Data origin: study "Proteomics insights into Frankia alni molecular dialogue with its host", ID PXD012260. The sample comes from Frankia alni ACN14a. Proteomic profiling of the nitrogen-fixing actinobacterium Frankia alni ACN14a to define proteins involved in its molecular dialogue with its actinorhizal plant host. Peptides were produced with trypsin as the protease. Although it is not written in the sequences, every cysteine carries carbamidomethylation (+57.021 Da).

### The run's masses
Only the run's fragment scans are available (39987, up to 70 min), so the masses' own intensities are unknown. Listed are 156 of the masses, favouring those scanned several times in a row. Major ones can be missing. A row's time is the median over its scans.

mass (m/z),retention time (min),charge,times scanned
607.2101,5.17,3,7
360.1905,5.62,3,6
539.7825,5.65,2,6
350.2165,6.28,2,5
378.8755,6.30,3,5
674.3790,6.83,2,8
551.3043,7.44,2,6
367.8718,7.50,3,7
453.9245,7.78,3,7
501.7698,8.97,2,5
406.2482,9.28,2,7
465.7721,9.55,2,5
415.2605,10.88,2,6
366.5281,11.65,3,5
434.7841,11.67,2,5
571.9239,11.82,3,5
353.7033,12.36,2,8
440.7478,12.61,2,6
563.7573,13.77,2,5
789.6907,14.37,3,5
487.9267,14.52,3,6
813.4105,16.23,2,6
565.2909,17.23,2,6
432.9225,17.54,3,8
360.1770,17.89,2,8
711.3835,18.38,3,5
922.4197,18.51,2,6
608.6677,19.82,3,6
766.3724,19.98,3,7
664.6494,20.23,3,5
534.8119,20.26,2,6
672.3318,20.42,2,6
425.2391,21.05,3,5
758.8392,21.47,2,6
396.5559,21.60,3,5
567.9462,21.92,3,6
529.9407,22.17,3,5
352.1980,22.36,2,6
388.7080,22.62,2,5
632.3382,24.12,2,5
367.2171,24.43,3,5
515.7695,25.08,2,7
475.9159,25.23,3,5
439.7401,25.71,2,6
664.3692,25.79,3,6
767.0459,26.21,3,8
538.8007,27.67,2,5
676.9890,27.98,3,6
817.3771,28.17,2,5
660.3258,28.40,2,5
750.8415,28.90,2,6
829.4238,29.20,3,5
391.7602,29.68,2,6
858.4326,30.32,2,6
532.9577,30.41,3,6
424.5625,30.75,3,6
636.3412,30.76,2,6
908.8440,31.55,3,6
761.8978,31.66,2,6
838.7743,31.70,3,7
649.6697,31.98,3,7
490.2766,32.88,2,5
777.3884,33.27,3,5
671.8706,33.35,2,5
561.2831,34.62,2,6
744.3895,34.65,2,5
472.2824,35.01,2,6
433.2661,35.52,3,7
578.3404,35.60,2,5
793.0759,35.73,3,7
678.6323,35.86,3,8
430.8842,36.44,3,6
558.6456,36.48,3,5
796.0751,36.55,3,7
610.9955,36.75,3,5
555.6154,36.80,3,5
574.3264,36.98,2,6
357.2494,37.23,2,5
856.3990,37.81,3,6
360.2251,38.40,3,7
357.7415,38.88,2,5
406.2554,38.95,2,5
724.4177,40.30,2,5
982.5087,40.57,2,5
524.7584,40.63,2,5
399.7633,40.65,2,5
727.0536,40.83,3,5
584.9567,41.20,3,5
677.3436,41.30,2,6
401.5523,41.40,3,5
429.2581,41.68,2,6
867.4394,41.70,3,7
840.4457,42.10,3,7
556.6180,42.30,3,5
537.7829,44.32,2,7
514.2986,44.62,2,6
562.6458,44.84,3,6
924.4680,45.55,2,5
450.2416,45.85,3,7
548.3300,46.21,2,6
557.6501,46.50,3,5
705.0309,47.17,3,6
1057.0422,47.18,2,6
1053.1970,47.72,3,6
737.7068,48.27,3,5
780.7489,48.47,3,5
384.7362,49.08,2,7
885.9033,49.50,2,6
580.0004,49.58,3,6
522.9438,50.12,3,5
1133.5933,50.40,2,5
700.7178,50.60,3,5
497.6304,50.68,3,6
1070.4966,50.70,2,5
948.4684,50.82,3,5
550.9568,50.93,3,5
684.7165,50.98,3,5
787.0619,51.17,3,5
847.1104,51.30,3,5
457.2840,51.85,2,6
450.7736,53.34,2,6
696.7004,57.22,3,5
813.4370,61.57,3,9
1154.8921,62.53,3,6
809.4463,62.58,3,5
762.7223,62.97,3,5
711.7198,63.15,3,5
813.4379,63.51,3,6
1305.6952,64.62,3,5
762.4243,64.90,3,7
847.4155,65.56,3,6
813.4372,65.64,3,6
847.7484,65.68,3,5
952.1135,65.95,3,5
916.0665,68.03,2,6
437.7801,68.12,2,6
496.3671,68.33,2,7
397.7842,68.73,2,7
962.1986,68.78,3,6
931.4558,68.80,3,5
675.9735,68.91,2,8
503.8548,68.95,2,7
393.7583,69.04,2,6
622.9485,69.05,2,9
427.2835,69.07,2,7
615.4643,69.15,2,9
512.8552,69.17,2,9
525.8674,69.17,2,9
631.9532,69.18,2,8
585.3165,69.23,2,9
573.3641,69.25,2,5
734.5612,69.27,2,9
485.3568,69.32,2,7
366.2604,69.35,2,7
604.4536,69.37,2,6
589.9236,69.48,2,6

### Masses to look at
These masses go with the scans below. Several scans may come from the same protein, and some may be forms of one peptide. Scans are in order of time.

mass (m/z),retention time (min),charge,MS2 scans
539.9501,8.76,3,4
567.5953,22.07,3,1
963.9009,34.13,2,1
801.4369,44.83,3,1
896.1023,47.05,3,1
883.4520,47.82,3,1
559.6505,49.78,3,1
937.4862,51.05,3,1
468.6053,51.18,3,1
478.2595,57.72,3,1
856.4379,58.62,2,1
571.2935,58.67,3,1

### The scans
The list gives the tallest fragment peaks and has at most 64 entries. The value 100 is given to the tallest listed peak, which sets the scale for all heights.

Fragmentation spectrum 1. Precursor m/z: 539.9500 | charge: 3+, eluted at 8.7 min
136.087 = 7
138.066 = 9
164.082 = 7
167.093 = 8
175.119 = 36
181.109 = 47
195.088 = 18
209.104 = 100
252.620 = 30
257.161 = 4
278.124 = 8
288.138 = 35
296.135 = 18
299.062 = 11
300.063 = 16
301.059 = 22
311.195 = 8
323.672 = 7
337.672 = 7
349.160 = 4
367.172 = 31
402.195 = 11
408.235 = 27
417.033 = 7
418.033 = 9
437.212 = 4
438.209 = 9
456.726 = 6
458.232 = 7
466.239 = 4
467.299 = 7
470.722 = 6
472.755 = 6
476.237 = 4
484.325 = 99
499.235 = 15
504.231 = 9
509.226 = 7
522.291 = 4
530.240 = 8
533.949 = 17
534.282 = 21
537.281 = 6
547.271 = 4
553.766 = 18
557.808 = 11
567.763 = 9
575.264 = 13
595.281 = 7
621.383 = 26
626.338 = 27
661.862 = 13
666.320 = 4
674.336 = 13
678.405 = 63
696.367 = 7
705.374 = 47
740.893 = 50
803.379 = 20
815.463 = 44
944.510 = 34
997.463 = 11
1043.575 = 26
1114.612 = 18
Fragment matches: 167.093 -> int HG-28; 175.119 -> y1; 181.109 -> a2; 195.088 -> int HG; 209.104 -> b2; 252.620 -> b5(2+); 257.161 -> y2-17; 278.124 -> b3-18; 288.138 -> b6(2+); 296.135 -> b3; 311.195 -> y5(2+); 337.672 -> b7(2+); 349.160 -> b4-18; 367.172 -> b4; 402.195 -> b8(2+); 408.235 -> y7(2+); 437.212 -> int HAVE; 467.299 -> y4-17; 470.722 -> b9(2+); 472.755 -> y8(2+); 476.237 -> a5; 484.325 -> y4; 499.235 -> b10(2+); 504.231 -> b5; 522.291 -> y9(2+); 533.949 -> p-18(3+); 534.282 -> p-18(3+) M+1; 547.271 -> a6; 557.808 -> y10(2+); 567.763 -> b11(2+); 575.264 -> b6; 621.383 -> y5; 626.338 -> y11(2+); 661.862 -> y12(2+); 674.336 -> b7; 678.405 -> y6; 696.367 -> y13-18(2+); 705.374 -> y13(2+); 740.893 -> y14(2+); 803.379 -> b8; 815.463 -> y7; 944.510 -> y8; 997.463 -> b10; 1043.575 -> y9; 1114.612 -> y10
Best match: HASAHAVEHGHPIVR
Certainty: very strong
Source protein: UBP-type domain-containing protein (FRAAL4285, Q0RHU6)

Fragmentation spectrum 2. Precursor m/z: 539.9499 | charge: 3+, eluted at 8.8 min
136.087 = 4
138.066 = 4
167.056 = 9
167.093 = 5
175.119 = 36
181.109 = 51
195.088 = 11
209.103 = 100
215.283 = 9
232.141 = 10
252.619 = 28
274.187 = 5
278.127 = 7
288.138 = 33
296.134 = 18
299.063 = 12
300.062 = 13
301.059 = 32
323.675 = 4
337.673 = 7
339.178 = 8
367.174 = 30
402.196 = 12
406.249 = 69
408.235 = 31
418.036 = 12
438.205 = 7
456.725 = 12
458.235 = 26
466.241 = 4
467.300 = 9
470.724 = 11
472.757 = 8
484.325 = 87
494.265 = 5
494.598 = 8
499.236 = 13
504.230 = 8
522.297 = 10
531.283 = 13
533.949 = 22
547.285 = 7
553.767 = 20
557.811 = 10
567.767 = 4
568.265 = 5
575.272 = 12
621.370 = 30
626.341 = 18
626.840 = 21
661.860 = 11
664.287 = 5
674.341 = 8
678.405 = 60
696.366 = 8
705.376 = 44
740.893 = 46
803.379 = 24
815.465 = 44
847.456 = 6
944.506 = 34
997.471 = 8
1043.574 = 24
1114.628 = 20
Same precursor as scan 1 and at about the same time. The peaks in common include that scan's y9, y9(2+), y10, y10(2+), y11(2+), y12(2+), y13(2+) and y14(2+).
Fragment matches: 167.093 -> int HG-28; 175.119 -> y1; 181.109 -> a2; 195.088 -> int HG; 209.103 -> b2; 252.619 -> b5(2+); 274.187 -> y2; 278.127 -> b3-18; 288.138 -> b6(2+); 296.134 -> b3; 337.673 -> b7(2+); 339.178 -> a4; 367.174 -> b4; 402.196 -> b8(2+); 408.235 -> y7(2+); 467.300 -> y4-17; 470.724 -> b9(2+); 472.757 -> y8(2+); 484.325 -> y4; 494.265 -> y14(3+); 499.236 -> b10(2+); 504.230 -> b5; 522.297 -> y9(2+); 533.949 -> p-18(3+); 557.811 -> y10(2+); 567.767 -> b11(2+); 568.265 -> b11(2+) M+1; 575.272 -> b6; 626.341 -> y11(2+); 626.840 -> y11(2+) M+1; 661.860 -> y12(2+); 674.341 -> b7; 678.405 -> y6; 696.366 -> y13-18(2+); 705.376 -> y13(2+); 740.893 -> y14(2+); 803.379 -> b8; 815.465 -> y7; 944.506 -> y8; 997.471 -> b10; 1043.574 -> y9; 1114.628 -> y10
Best match: HASAHAVEHGHPIVR
Certainty: very strong
Source protein: UBP-type domain-containing protein (FRAAL4285, Q0RHU6)

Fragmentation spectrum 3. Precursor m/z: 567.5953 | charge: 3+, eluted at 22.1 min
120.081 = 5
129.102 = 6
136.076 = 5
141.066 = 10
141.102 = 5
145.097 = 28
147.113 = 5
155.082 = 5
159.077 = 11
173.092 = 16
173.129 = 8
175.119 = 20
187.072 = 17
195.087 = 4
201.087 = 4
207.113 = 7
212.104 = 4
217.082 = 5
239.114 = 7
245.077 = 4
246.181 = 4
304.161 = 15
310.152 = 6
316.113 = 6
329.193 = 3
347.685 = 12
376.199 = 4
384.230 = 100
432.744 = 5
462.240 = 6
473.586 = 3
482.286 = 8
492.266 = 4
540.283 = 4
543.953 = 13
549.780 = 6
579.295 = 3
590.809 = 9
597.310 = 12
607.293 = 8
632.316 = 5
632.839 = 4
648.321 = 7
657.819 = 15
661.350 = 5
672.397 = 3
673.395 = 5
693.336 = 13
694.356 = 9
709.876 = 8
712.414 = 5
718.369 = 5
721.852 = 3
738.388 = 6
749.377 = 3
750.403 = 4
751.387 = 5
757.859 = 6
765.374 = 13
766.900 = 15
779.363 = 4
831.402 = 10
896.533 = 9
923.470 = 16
Fragment matches: 159.077 -> a2; 175.119 -> y1; 187.072 -> b2; 316.113 -> b3; 384.230 -> y6(2+); 492.266 -> y8(2+); 549.780 -> y9(2+); 607.293 -> y10(2+); 657.819 -> y11(2+); 693.336 -> y12(2+); 757.859 -> y13(2+)
Best match: ADEATDDTDPREPLR
Certainty: very strong
Source protein: Transcriptional regulator, TetR family (FRAAL4005, Q0RIM1)

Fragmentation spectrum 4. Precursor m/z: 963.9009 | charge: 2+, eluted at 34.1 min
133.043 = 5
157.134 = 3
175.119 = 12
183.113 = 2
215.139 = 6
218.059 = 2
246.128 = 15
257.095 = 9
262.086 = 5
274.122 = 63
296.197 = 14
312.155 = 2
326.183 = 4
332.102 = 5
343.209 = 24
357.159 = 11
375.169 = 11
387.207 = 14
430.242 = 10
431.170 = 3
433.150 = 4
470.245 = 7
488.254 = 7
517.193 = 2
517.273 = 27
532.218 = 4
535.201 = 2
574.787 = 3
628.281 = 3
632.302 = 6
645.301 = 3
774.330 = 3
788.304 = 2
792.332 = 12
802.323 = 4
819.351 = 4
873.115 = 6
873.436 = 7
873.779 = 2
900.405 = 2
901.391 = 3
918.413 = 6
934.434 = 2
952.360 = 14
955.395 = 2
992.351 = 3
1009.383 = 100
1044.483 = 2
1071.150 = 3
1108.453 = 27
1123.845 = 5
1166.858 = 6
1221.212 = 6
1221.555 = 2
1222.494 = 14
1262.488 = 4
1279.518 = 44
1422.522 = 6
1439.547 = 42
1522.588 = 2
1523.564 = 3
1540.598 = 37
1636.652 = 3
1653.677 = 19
Fragment matches: 133.043 -> C(cam) immonium; 175.119 -> y1; 215.139 -> int LT; 218.059 -> int CG; 246.128 -> a2; 262.086 -> int TC; 274.122 -> b2; 326.183 -> y3-17; 332.102 -> int CGN; 343.209 -> y3; 357.159 -> int CLT-18; 375.169 -> int CLT; 387.207 -> b3; 430.242 -> y4; 431.170 -> int CGNV; 433.150 -> int TCGN; 470.245 -> b4-18; 488.254 -> b4; 517.273 -> y5; 535.201 -> int CLTC; 632.302 -> y6; 792.332 -> y7; 802.323 -> b7-17; 819.351 -> b7; 900.405 -> b8-18; 901.391 -> b8-17; 918.413 -> b8; 952.360 -> y8; 955.395 -> p-17(2+); 992.351 -> y9-17; 1009.383 -> y9; 1108.453 -> y10; 1222.494 -> y11; 1262.488 -> y12-17; 1279.518 -> y12; 1422.522 -> y13-17; 1439.547 -> y13; 1522.588 -> y14-18; 1523.564 -> y14-17; 1540.598 -> y14; 1636.652 -> y15-17; 1653.677 -> y15
Best match: LCLTCGNVGCCDSSPAR
Certainty: very strong
Source protein: UBP-type domain-containing protein (FRAAL4285, Q0RHU6)

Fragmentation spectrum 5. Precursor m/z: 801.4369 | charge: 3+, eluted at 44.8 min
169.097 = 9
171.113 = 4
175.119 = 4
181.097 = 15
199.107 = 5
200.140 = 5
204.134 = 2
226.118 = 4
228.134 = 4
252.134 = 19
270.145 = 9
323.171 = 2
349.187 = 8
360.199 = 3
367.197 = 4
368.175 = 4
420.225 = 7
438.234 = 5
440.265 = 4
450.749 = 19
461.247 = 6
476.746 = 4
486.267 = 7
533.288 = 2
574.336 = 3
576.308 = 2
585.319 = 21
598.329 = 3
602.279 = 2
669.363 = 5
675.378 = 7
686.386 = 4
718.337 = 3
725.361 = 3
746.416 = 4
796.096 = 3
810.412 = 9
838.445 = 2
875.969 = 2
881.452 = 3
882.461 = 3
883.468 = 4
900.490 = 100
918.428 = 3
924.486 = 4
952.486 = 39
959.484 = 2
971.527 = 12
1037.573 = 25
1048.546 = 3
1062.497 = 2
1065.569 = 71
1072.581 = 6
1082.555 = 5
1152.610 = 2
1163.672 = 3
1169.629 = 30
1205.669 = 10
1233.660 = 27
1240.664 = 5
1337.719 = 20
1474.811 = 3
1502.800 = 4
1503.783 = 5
Fragment matches: 169.097 -> int PA; 171.113 -> int PT-28; 175.119 -> y1; 181.097 -> int PT-18; 199.107 -> int PT; 200.140 -> a2; 226.118 -> int APG; 228.134 -> b2; 252.134 -> int APT-18; 270.145 -> int APT; 360.199 -> y4; 367.197 -> int PAPT; 438.234 -> int PAPTA; 450.749 -> y10(2+); 461.247 -> y5; 476.746 -> b9(2+); 486.267 -> y11(2+); 533.288 -> b10(2+); 574.336 -> y6; 576.308 -> y13-18(2+); 585.319 -> y13(2+); 598.329 -> b5; 669.363 -> y15(2+); 675.378 -> y7; 746.416 -> y8; 810.412 -> b7; 881.452 -> b8; 882.461 -> b8 M+1; 883.468 -> y10-17; 900.490 -> y10; 924.486 -> a9; 952.486 -> b9; 971.527 -> y11; 1037.573 -> a10; 1048.546 -> b10-17; 1065.569 -> b10; 1072.581 -> y12; 1152.610 -> y13-17; 1169.629 -> y13; 1205.669 -> a12; 1233.660 -> b12; 1240.664 -> y14; 1337.719 -> y15; 1474.811 -> a15; 1502.800 -> b15
Best match: NLVDRPDAAIPAPTAPGATLTGAGR
Certainty: strong
Source protein: Chorismate mutase domain-containing protein (FRAAL6068, Q0RCY2)

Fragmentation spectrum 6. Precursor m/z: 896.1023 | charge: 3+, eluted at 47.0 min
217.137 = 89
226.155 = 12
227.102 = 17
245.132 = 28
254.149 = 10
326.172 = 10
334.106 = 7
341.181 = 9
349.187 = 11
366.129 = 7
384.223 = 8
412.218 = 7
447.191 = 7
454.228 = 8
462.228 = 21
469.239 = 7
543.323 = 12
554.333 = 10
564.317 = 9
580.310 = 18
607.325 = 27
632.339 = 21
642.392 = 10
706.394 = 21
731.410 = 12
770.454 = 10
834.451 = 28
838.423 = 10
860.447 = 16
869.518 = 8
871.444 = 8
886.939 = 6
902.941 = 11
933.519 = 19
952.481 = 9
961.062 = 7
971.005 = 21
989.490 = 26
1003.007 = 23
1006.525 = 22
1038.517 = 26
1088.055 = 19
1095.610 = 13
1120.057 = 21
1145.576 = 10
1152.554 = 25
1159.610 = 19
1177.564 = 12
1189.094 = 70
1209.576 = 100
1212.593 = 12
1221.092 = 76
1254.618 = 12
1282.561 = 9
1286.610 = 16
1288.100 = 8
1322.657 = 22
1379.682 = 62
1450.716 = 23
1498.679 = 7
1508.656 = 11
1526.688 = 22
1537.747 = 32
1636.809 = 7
Fragment matches: -
Best match: not identified
Some peaks fit a peptide that may have been co-isolated: GPVSAGLGYEEVGIATDR, charge 2, m/z 895.95; its peaks: 254.149 -> b3; 341.181 -> b4; 412.218 -> b5; 462.228 -> y4; 469.239 -> b6; 632.339 -> y6; 860.447 -> y8; 989.490 -> y9; 1152.554 -> y10; 1209.576 -> y11; 1322.657 -> y12; 1379.682 -> y13; 1450.716 -> y14; 1537.747 -> y15; 1636.809 -> y16

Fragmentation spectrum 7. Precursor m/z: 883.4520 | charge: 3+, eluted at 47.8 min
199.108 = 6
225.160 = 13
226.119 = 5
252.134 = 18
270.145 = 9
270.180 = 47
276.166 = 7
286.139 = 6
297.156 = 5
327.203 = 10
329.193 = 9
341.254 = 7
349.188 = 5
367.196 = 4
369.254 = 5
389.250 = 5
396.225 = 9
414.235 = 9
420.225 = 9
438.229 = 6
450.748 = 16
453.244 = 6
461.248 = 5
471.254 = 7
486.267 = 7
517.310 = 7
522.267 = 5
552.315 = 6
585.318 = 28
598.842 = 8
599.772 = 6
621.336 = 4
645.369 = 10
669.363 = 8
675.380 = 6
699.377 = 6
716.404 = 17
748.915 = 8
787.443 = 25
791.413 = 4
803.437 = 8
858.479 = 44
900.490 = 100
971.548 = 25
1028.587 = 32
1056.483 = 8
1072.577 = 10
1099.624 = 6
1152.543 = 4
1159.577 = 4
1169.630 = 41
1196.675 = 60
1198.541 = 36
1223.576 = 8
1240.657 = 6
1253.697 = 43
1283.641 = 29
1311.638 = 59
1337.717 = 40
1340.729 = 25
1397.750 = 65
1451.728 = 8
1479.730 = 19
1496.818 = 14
Relative to scan 5, the neutral mass is about 246.05 Da heavier. The peaks in common include that scan's y10(2+), y11(2+), y12, y13, y13(2+), y14, y15 and y15(2+). Moved by the same mass: scan 5's b10 to 1311.638 (b12 here), b12 to 1479.730 (b14 here).
Fragment matches: 226.119 -> int APG; 252.134 -> int APT-18; 270.145 -> int APT; 297.156 -> int APGA; 327.203 -> int NLV; 367.196 -> int PAPT; 450.748 -> y10(2+); 461.248 -> y5; 486.267 -> y11(2+); 585.318 -> y13(2+); 669.363 -> y15(2+); 675.380 -> y7; 803.437 -> y9; 900.490 -> y10; 1056.483 -> b9; 1072.577 -> y12; 1169.630 -> y13; 1240.657 -> y14; 1283.641 -> a12; 1311.638 -> b12; 1337.717 -> y15; 1451.728 -> a14; 1479.730 -> b14
Best match: MDNLVDRPDAAIPAPTAPGATLTGAGR
Certainty: strong
Source protein: Chorismate mutase domain-containing protein (FRAAL6068, Q0RCY2)

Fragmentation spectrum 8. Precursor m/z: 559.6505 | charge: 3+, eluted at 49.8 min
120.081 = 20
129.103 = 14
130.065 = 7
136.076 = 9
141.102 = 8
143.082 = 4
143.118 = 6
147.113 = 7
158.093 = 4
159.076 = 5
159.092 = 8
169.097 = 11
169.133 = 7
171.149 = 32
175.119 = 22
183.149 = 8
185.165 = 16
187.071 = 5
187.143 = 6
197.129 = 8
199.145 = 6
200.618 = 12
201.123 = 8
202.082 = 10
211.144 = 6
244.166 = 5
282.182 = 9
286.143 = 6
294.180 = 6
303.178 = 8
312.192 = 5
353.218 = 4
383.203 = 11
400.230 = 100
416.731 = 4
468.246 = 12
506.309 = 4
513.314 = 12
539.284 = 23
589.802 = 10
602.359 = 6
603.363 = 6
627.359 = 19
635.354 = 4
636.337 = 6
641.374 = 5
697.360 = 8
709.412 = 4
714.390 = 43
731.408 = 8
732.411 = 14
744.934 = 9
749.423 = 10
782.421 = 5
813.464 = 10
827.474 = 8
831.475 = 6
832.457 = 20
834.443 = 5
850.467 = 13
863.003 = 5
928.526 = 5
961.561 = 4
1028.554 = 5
Fragment matches: 141.102 -> a2; 158.093 -> y1-17; 159.076 -> int GE-28; 169.097 -> b2; 175.119 -> y1; 183.149 -> int PL-28; 187.071 -> int GE; 200.618 -> y4(2+); 201.123 -> int IS; 202.082 -> int SN; 211.144 -> int PL; 282.182 -> b3; 294.180 -> int PLT-18; 303.178 -> y3; 312.192 -> int PLT; 353.218 -> b4; 383.203 -> y4-17; 400.230 -> y4; 468.246 -> int PLAGE; 513.314 -> y5; 539.284 -> b6; 627.359 -> y6; 636.337 -> b7; 697.360 -> y7-17; 714.390 -> y7; 731.408 -> b8-18; 749.423 -> b8; 827.474 -> y8; 832.457 -> b9-18; 850.467 -> b9; 928.526 -> y9
Best match: APLAGEPLTISNIPAGR
Certainty: very strong
Source protein: Chorismate mutase domain-containing protein (FRAAL6068, Q0RCY2)

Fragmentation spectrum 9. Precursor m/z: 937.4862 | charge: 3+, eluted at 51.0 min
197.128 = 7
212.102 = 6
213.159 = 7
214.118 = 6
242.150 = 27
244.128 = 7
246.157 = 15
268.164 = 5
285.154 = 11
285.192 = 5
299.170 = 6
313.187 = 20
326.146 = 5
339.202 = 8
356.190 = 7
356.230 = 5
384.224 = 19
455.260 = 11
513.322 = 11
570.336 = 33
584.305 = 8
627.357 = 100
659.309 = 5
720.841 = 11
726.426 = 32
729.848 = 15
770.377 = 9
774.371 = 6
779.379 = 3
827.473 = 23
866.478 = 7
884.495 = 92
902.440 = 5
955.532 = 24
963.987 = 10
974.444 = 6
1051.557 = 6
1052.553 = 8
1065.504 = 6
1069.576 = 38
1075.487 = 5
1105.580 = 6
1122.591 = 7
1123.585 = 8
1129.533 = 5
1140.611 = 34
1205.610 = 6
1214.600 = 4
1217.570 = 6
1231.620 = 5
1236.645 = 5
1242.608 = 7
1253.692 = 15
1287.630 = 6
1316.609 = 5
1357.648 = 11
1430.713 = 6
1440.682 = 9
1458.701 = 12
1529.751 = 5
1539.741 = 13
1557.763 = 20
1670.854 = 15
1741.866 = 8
Fragment matches: 212.102 -> int GGP; 213.159 -> int VI; 214.118 -> int AAA; 242.150 -> b3; 246.157 -> y2; 268.164 -> int PAV; 285.192 -> a4; 299.170 -> int IAN; 313.187 -> b4; 339.202 -> int PAVA; 356.230 -> a5; 384.224 -> b5; 455.260 -> b6; 570.336 -> y6; 584.305 -> b7; 627.357 -> y7; 720.841 -> b15-18(2+); 726.426 -> y8; 729.848 -> b15(2+); 770.377 -> b16-18(2+); 779.379 -> b16(2+); 827.473 -> y9; 866.478 -> y10-18; 884.495 -> y10; 955.532 -> y11; 963.987 -> b20(2+); 1051.557 -> y12-18; 1052.553 -> y12-17; 1069.576 -> y12; 1122.591 -> y13-18; 1123.585 -> y13-17; 1129.533 -> b12; 1140.611 -> y13; 1205.610 -> y25-17(2+); 1242.608 -> b13; 1253.692 -> y14; 1357.648 -> b14; 1440.682 -> b15-18; 1458.701 -> b15; 1529.751 -> a16; 1539.741 -> b16-18; 1557.763 -> b16; 1670.854 -> b17; 1741.866 -> b18
Best match: AAVAAAESTYGHLDTVIANAGTVGGPAVAR
Certainty: very strong
Source protein: Uncharacterized protein (FRAAL3059, Q0RLA2)

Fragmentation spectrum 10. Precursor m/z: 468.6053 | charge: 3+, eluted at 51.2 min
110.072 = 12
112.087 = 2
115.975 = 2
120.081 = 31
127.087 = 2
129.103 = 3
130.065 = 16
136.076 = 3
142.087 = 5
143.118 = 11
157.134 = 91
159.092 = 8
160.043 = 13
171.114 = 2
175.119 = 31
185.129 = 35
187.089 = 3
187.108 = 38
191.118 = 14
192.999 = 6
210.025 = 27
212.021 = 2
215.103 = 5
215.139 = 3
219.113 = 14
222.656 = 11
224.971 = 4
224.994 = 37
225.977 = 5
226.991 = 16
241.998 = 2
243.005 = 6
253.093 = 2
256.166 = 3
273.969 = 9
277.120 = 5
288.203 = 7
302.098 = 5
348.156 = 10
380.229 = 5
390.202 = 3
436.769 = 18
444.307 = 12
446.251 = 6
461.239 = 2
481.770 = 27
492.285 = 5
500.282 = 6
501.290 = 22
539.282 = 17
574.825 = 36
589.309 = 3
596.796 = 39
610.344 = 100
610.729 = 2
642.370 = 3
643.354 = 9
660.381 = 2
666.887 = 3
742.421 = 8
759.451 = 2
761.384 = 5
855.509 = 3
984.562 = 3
Fragment matches: 112.087 -> R-17 immonium; 120.081 -> F immonium; 157.134 -> a2; 175.119 -> y1; 185.129 -> b2; 191.118 -> int AF-28; 219.113 -> int AF; 222.656 -> y3(2+); 256.166 -> b3; 277.120 -> int FE; 288.203 -> y2; 348.156 -> int AFE; 380.229 -> y6(2+); 390.202 -> int FEL; 436.769 -> y7(2+); 444.307 -> y3; 461.239 -> int LAFE; 492.285 -> y8-18(2+); 501.290 -> y8(2+); 574.825 -> y9(2+); 610.344 -> y10(2+); 642.370 -> y5-18; 643.354 -> y5-17; 660.381 -> y5; 666.887 -> y11(2+); 742.421 -> y6-17; 759.451 -> y6; 855.509 -> y7-17
Best match: ALAFELVTDRIR
Certainty: very strong
Source protein: Uncharacterized protein (FRAAL3059, Q0RLA2)

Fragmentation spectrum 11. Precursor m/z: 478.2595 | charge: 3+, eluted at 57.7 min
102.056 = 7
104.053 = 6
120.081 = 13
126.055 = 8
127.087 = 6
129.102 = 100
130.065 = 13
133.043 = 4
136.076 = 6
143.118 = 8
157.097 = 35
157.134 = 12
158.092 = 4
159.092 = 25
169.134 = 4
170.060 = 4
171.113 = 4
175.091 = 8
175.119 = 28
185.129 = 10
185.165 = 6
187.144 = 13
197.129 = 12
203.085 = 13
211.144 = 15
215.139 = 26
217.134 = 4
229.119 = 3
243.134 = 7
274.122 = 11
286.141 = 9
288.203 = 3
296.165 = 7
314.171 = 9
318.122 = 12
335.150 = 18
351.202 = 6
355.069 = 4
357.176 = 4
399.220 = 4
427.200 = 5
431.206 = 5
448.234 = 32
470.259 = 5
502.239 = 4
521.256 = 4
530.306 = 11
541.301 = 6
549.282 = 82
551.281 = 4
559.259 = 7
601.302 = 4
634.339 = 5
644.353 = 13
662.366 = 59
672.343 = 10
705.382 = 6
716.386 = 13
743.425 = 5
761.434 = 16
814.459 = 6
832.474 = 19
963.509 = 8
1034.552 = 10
Fragment matches: 102.056 -> E immonium; 104.053 -> M immonium; 129.102 -> a2; 133.043 -> C(cam) immonium; 143.118 -> int AV-28; 157.097 -> b2; 157.134 -> int IA-28; 158.092 -> y1-17; 171.113 -> int AV; 175.091 -> int AM-28; 175.119 -> y1; 185.129 -> int IA; 187.144 -> int LT-28; 197.129 -> int LT-18; 203.085 -> int AM; 215.139 -> int LT; 229.119 -> int VE; 243.134 -> int EI; 274.122 -> int LC; 286.141 -> b3; 314.171 -> int EIA; 318.122 -> y2-17; 335.150 -> y2; 399.220 -> b4; 431.206 -> y3-17; 448.234 -> y3; 470.259 -> b5; 549.282 -> y4; 601.302 -> b6; 644.353 -> y5-18; 662.366 -> y5; 672.343 -> b7; 743.425 -> y6-18; 761.434 -> y6; 814.459 -> y7-18; 832.474 -> y7; 963.509 -> y8; 1034.552 -> y9
Best match: GVEIAMAVLTLCR
Certainty: very strong
Source protein: Chorismate mutase domain-containing protein (FRAAL6068, Q0RCY2)

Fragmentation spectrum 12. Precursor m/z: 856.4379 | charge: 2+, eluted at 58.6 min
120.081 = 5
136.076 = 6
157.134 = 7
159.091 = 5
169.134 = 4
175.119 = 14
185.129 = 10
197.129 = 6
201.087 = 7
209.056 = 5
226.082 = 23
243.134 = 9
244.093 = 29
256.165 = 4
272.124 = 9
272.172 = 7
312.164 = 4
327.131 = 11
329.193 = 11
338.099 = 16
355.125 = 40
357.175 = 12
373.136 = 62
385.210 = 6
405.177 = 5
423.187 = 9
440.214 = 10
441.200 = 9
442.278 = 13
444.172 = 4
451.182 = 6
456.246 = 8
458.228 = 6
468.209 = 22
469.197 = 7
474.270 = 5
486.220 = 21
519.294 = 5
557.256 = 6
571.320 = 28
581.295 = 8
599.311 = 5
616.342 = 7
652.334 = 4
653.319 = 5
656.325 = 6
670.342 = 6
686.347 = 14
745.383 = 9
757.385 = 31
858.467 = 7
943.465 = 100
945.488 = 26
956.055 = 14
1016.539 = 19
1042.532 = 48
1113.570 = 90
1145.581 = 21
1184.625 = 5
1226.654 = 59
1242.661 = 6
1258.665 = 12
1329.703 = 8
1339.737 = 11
Fragment matches: 157.134 -> int IA-28; 159.091 -> W immonium; 175.119 -> y1; 185.129 -> int IA; 226.082 -> b2-18; 243.134 -> int EI; 244.093 -> b2; 272.172 -> y2; 312.164 -> y3-17; 329.193 -> y3; 355.125 -> b3-18; 357.175 -> int NEI; 373.136 -> b3; 442.278 -> y4; 458.228 -> a4; 468.209 -> b4-18; 469.197 -> b4-17; 486.220 -> b4; 571.320 -> y5; 581.295 -> b5-18; 652.334 -> b6-18; 653.319 -> b6-17; 670.342 -> b6; 686.347 -> y6; 757.385 -> y7; 943.465 -> y8; 1042.532 -> y9; 1113.570 -> y10; 1226.654 -> y11; 1339.737 -> y12
Best match: ENEIIAVWADELGPR
Certainty: very strong
Source protein: Chorismate mutase domain-containing protein (FRAAL6068, Q0RCY2)

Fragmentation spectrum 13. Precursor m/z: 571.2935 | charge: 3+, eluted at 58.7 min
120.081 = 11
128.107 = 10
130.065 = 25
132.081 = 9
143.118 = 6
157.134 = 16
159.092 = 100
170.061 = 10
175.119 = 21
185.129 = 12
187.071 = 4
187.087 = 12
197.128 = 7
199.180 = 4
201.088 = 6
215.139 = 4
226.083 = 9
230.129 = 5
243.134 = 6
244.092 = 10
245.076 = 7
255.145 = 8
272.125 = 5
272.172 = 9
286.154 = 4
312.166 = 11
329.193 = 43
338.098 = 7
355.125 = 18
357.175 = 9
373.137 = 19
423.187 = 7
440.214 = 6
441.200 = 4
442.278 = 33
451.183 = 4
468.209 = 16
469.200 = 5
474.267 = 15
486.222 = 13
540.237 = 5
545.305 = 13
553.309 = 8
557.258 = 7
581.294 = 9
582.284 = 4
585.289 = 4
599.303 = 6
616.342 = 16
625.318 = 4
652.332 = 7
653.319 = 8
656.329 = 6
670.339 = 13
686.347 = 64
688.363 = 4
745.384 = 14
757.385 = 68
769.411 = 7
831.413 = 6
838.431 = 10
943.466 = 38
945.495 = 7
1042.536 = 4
Same neutral mass as scan 12, at another charge and at about the same time. Recurring here: scan 12's y1, y2, y3, y4, y6, y7, y8 and y9.
Fragment matches: 159.092 -> W immonium; 175.119 -> y1; 187.071 -> int AD; 215.139 -> int EI-28; 226.083 -> b2-18; 243.134 -> int EI; 244.092 -> b2; 245.076 -> int DE; 255.145 -> y2-17; 272.172 -> y2; 286.154 -> int VW; 312.166 -> y3-17; 329.193 -> y3; 355.125 -> b3-18; 357.175 -> int NEI; 373.137 -> b3; 442.278 -> y4; 468.209 -> b4-18; 486.222 -> b4; 553.309 -> y5-18; 581.294 -> b5-18; 599.303 -> b5; 652.332 -> b6-18; 653.319 -> b6-17; 670.339 -> b6; 686.347 -> y6; 757.385 -> y7; 769.411 -> b7; 943.466 -> y8; 1042.536 -> y9
Best match: ENEIIAVWADELGPR
Certainty: very strong
Source protein: Chorismate mutase domain-containing protein (FRAAL6068, Q0RCY2)
Probably mixed in: AIAEALEASLEAAGLER, charge 3, m/z 571.97; its peaks: 185.129 -> b2; 474.267 -> y4; 545.305 -> y5; 616.342 -> y6; 745.384 -> y7

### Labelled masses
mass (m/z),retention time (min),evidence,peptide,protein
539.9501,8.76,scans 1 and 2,HASAHAVEHGHPIVR,UBP-type domain-containing protein (Q0RHU6)
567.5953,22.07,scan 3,ADEATDDTDPREPLR,"Transcriptional regulator, TetR family (Q0RIM1)"
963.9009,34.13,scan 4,LCLTCGNVGCCDSSPAR,UBP-type domain-containing protein (Q0RHU6)
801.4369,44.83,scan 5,NLVDRPDAAIPAPTAPGATLTGAGR,Chorismate mutase domain-containing protein (Q0RCY2)
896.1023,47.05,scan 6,no label,-
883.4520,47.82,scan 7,MDNLVDRPDAAIPAPTAPGATLTGAGR,Chorismate mutase domain-containing protein (Q0RCY2)
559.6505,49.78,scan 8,APLAGEPLTISNIPAGR,Chorismate mutase domain-containing protein (Q0RCY2)
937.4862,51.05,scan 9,AAVAAAESTYGHLDTVIANAGTVGGPAVAR,Uncharacterized protein (Q0RLA2)
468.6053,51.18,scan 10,ALAFELVTDRIR,Uncharacterized protein (Q0RLA2)
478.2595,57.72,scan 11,GVEIAMAVLTLCR,Chorismate mutase domain-containing protein (Q0RCY2)
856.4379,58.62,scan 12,ENEIIAVWADELGPR,Chorismate mutase domain-containing protein (Q0RCY2)
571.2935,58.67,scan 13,ENEIIAVWADELGPR,Chorismate mutase domain-containing protein (Q0RCY2)

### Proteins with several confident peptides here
- Scans 1, 2 and 4: 2 peptides of UBP-type domain-containing protein (FRAAL4285, Q0RHU6). These scans cover residues 38-69 of its 87 residues.
- Scans 5, 7, 8, 11, 12 and 13: 5 peptides of Chorismate mutase domain-containing protein (FRAAL6068, Q0RCY2). These scans cover residues 1-44 and 85-112 of its 118 residues.
- Scans 9 and 10: 2 peptides of Uncharacterized protein (FRAAL3059, Q0RLA2). These scans cover residues 47-76 and 147-158 of its 262 residues.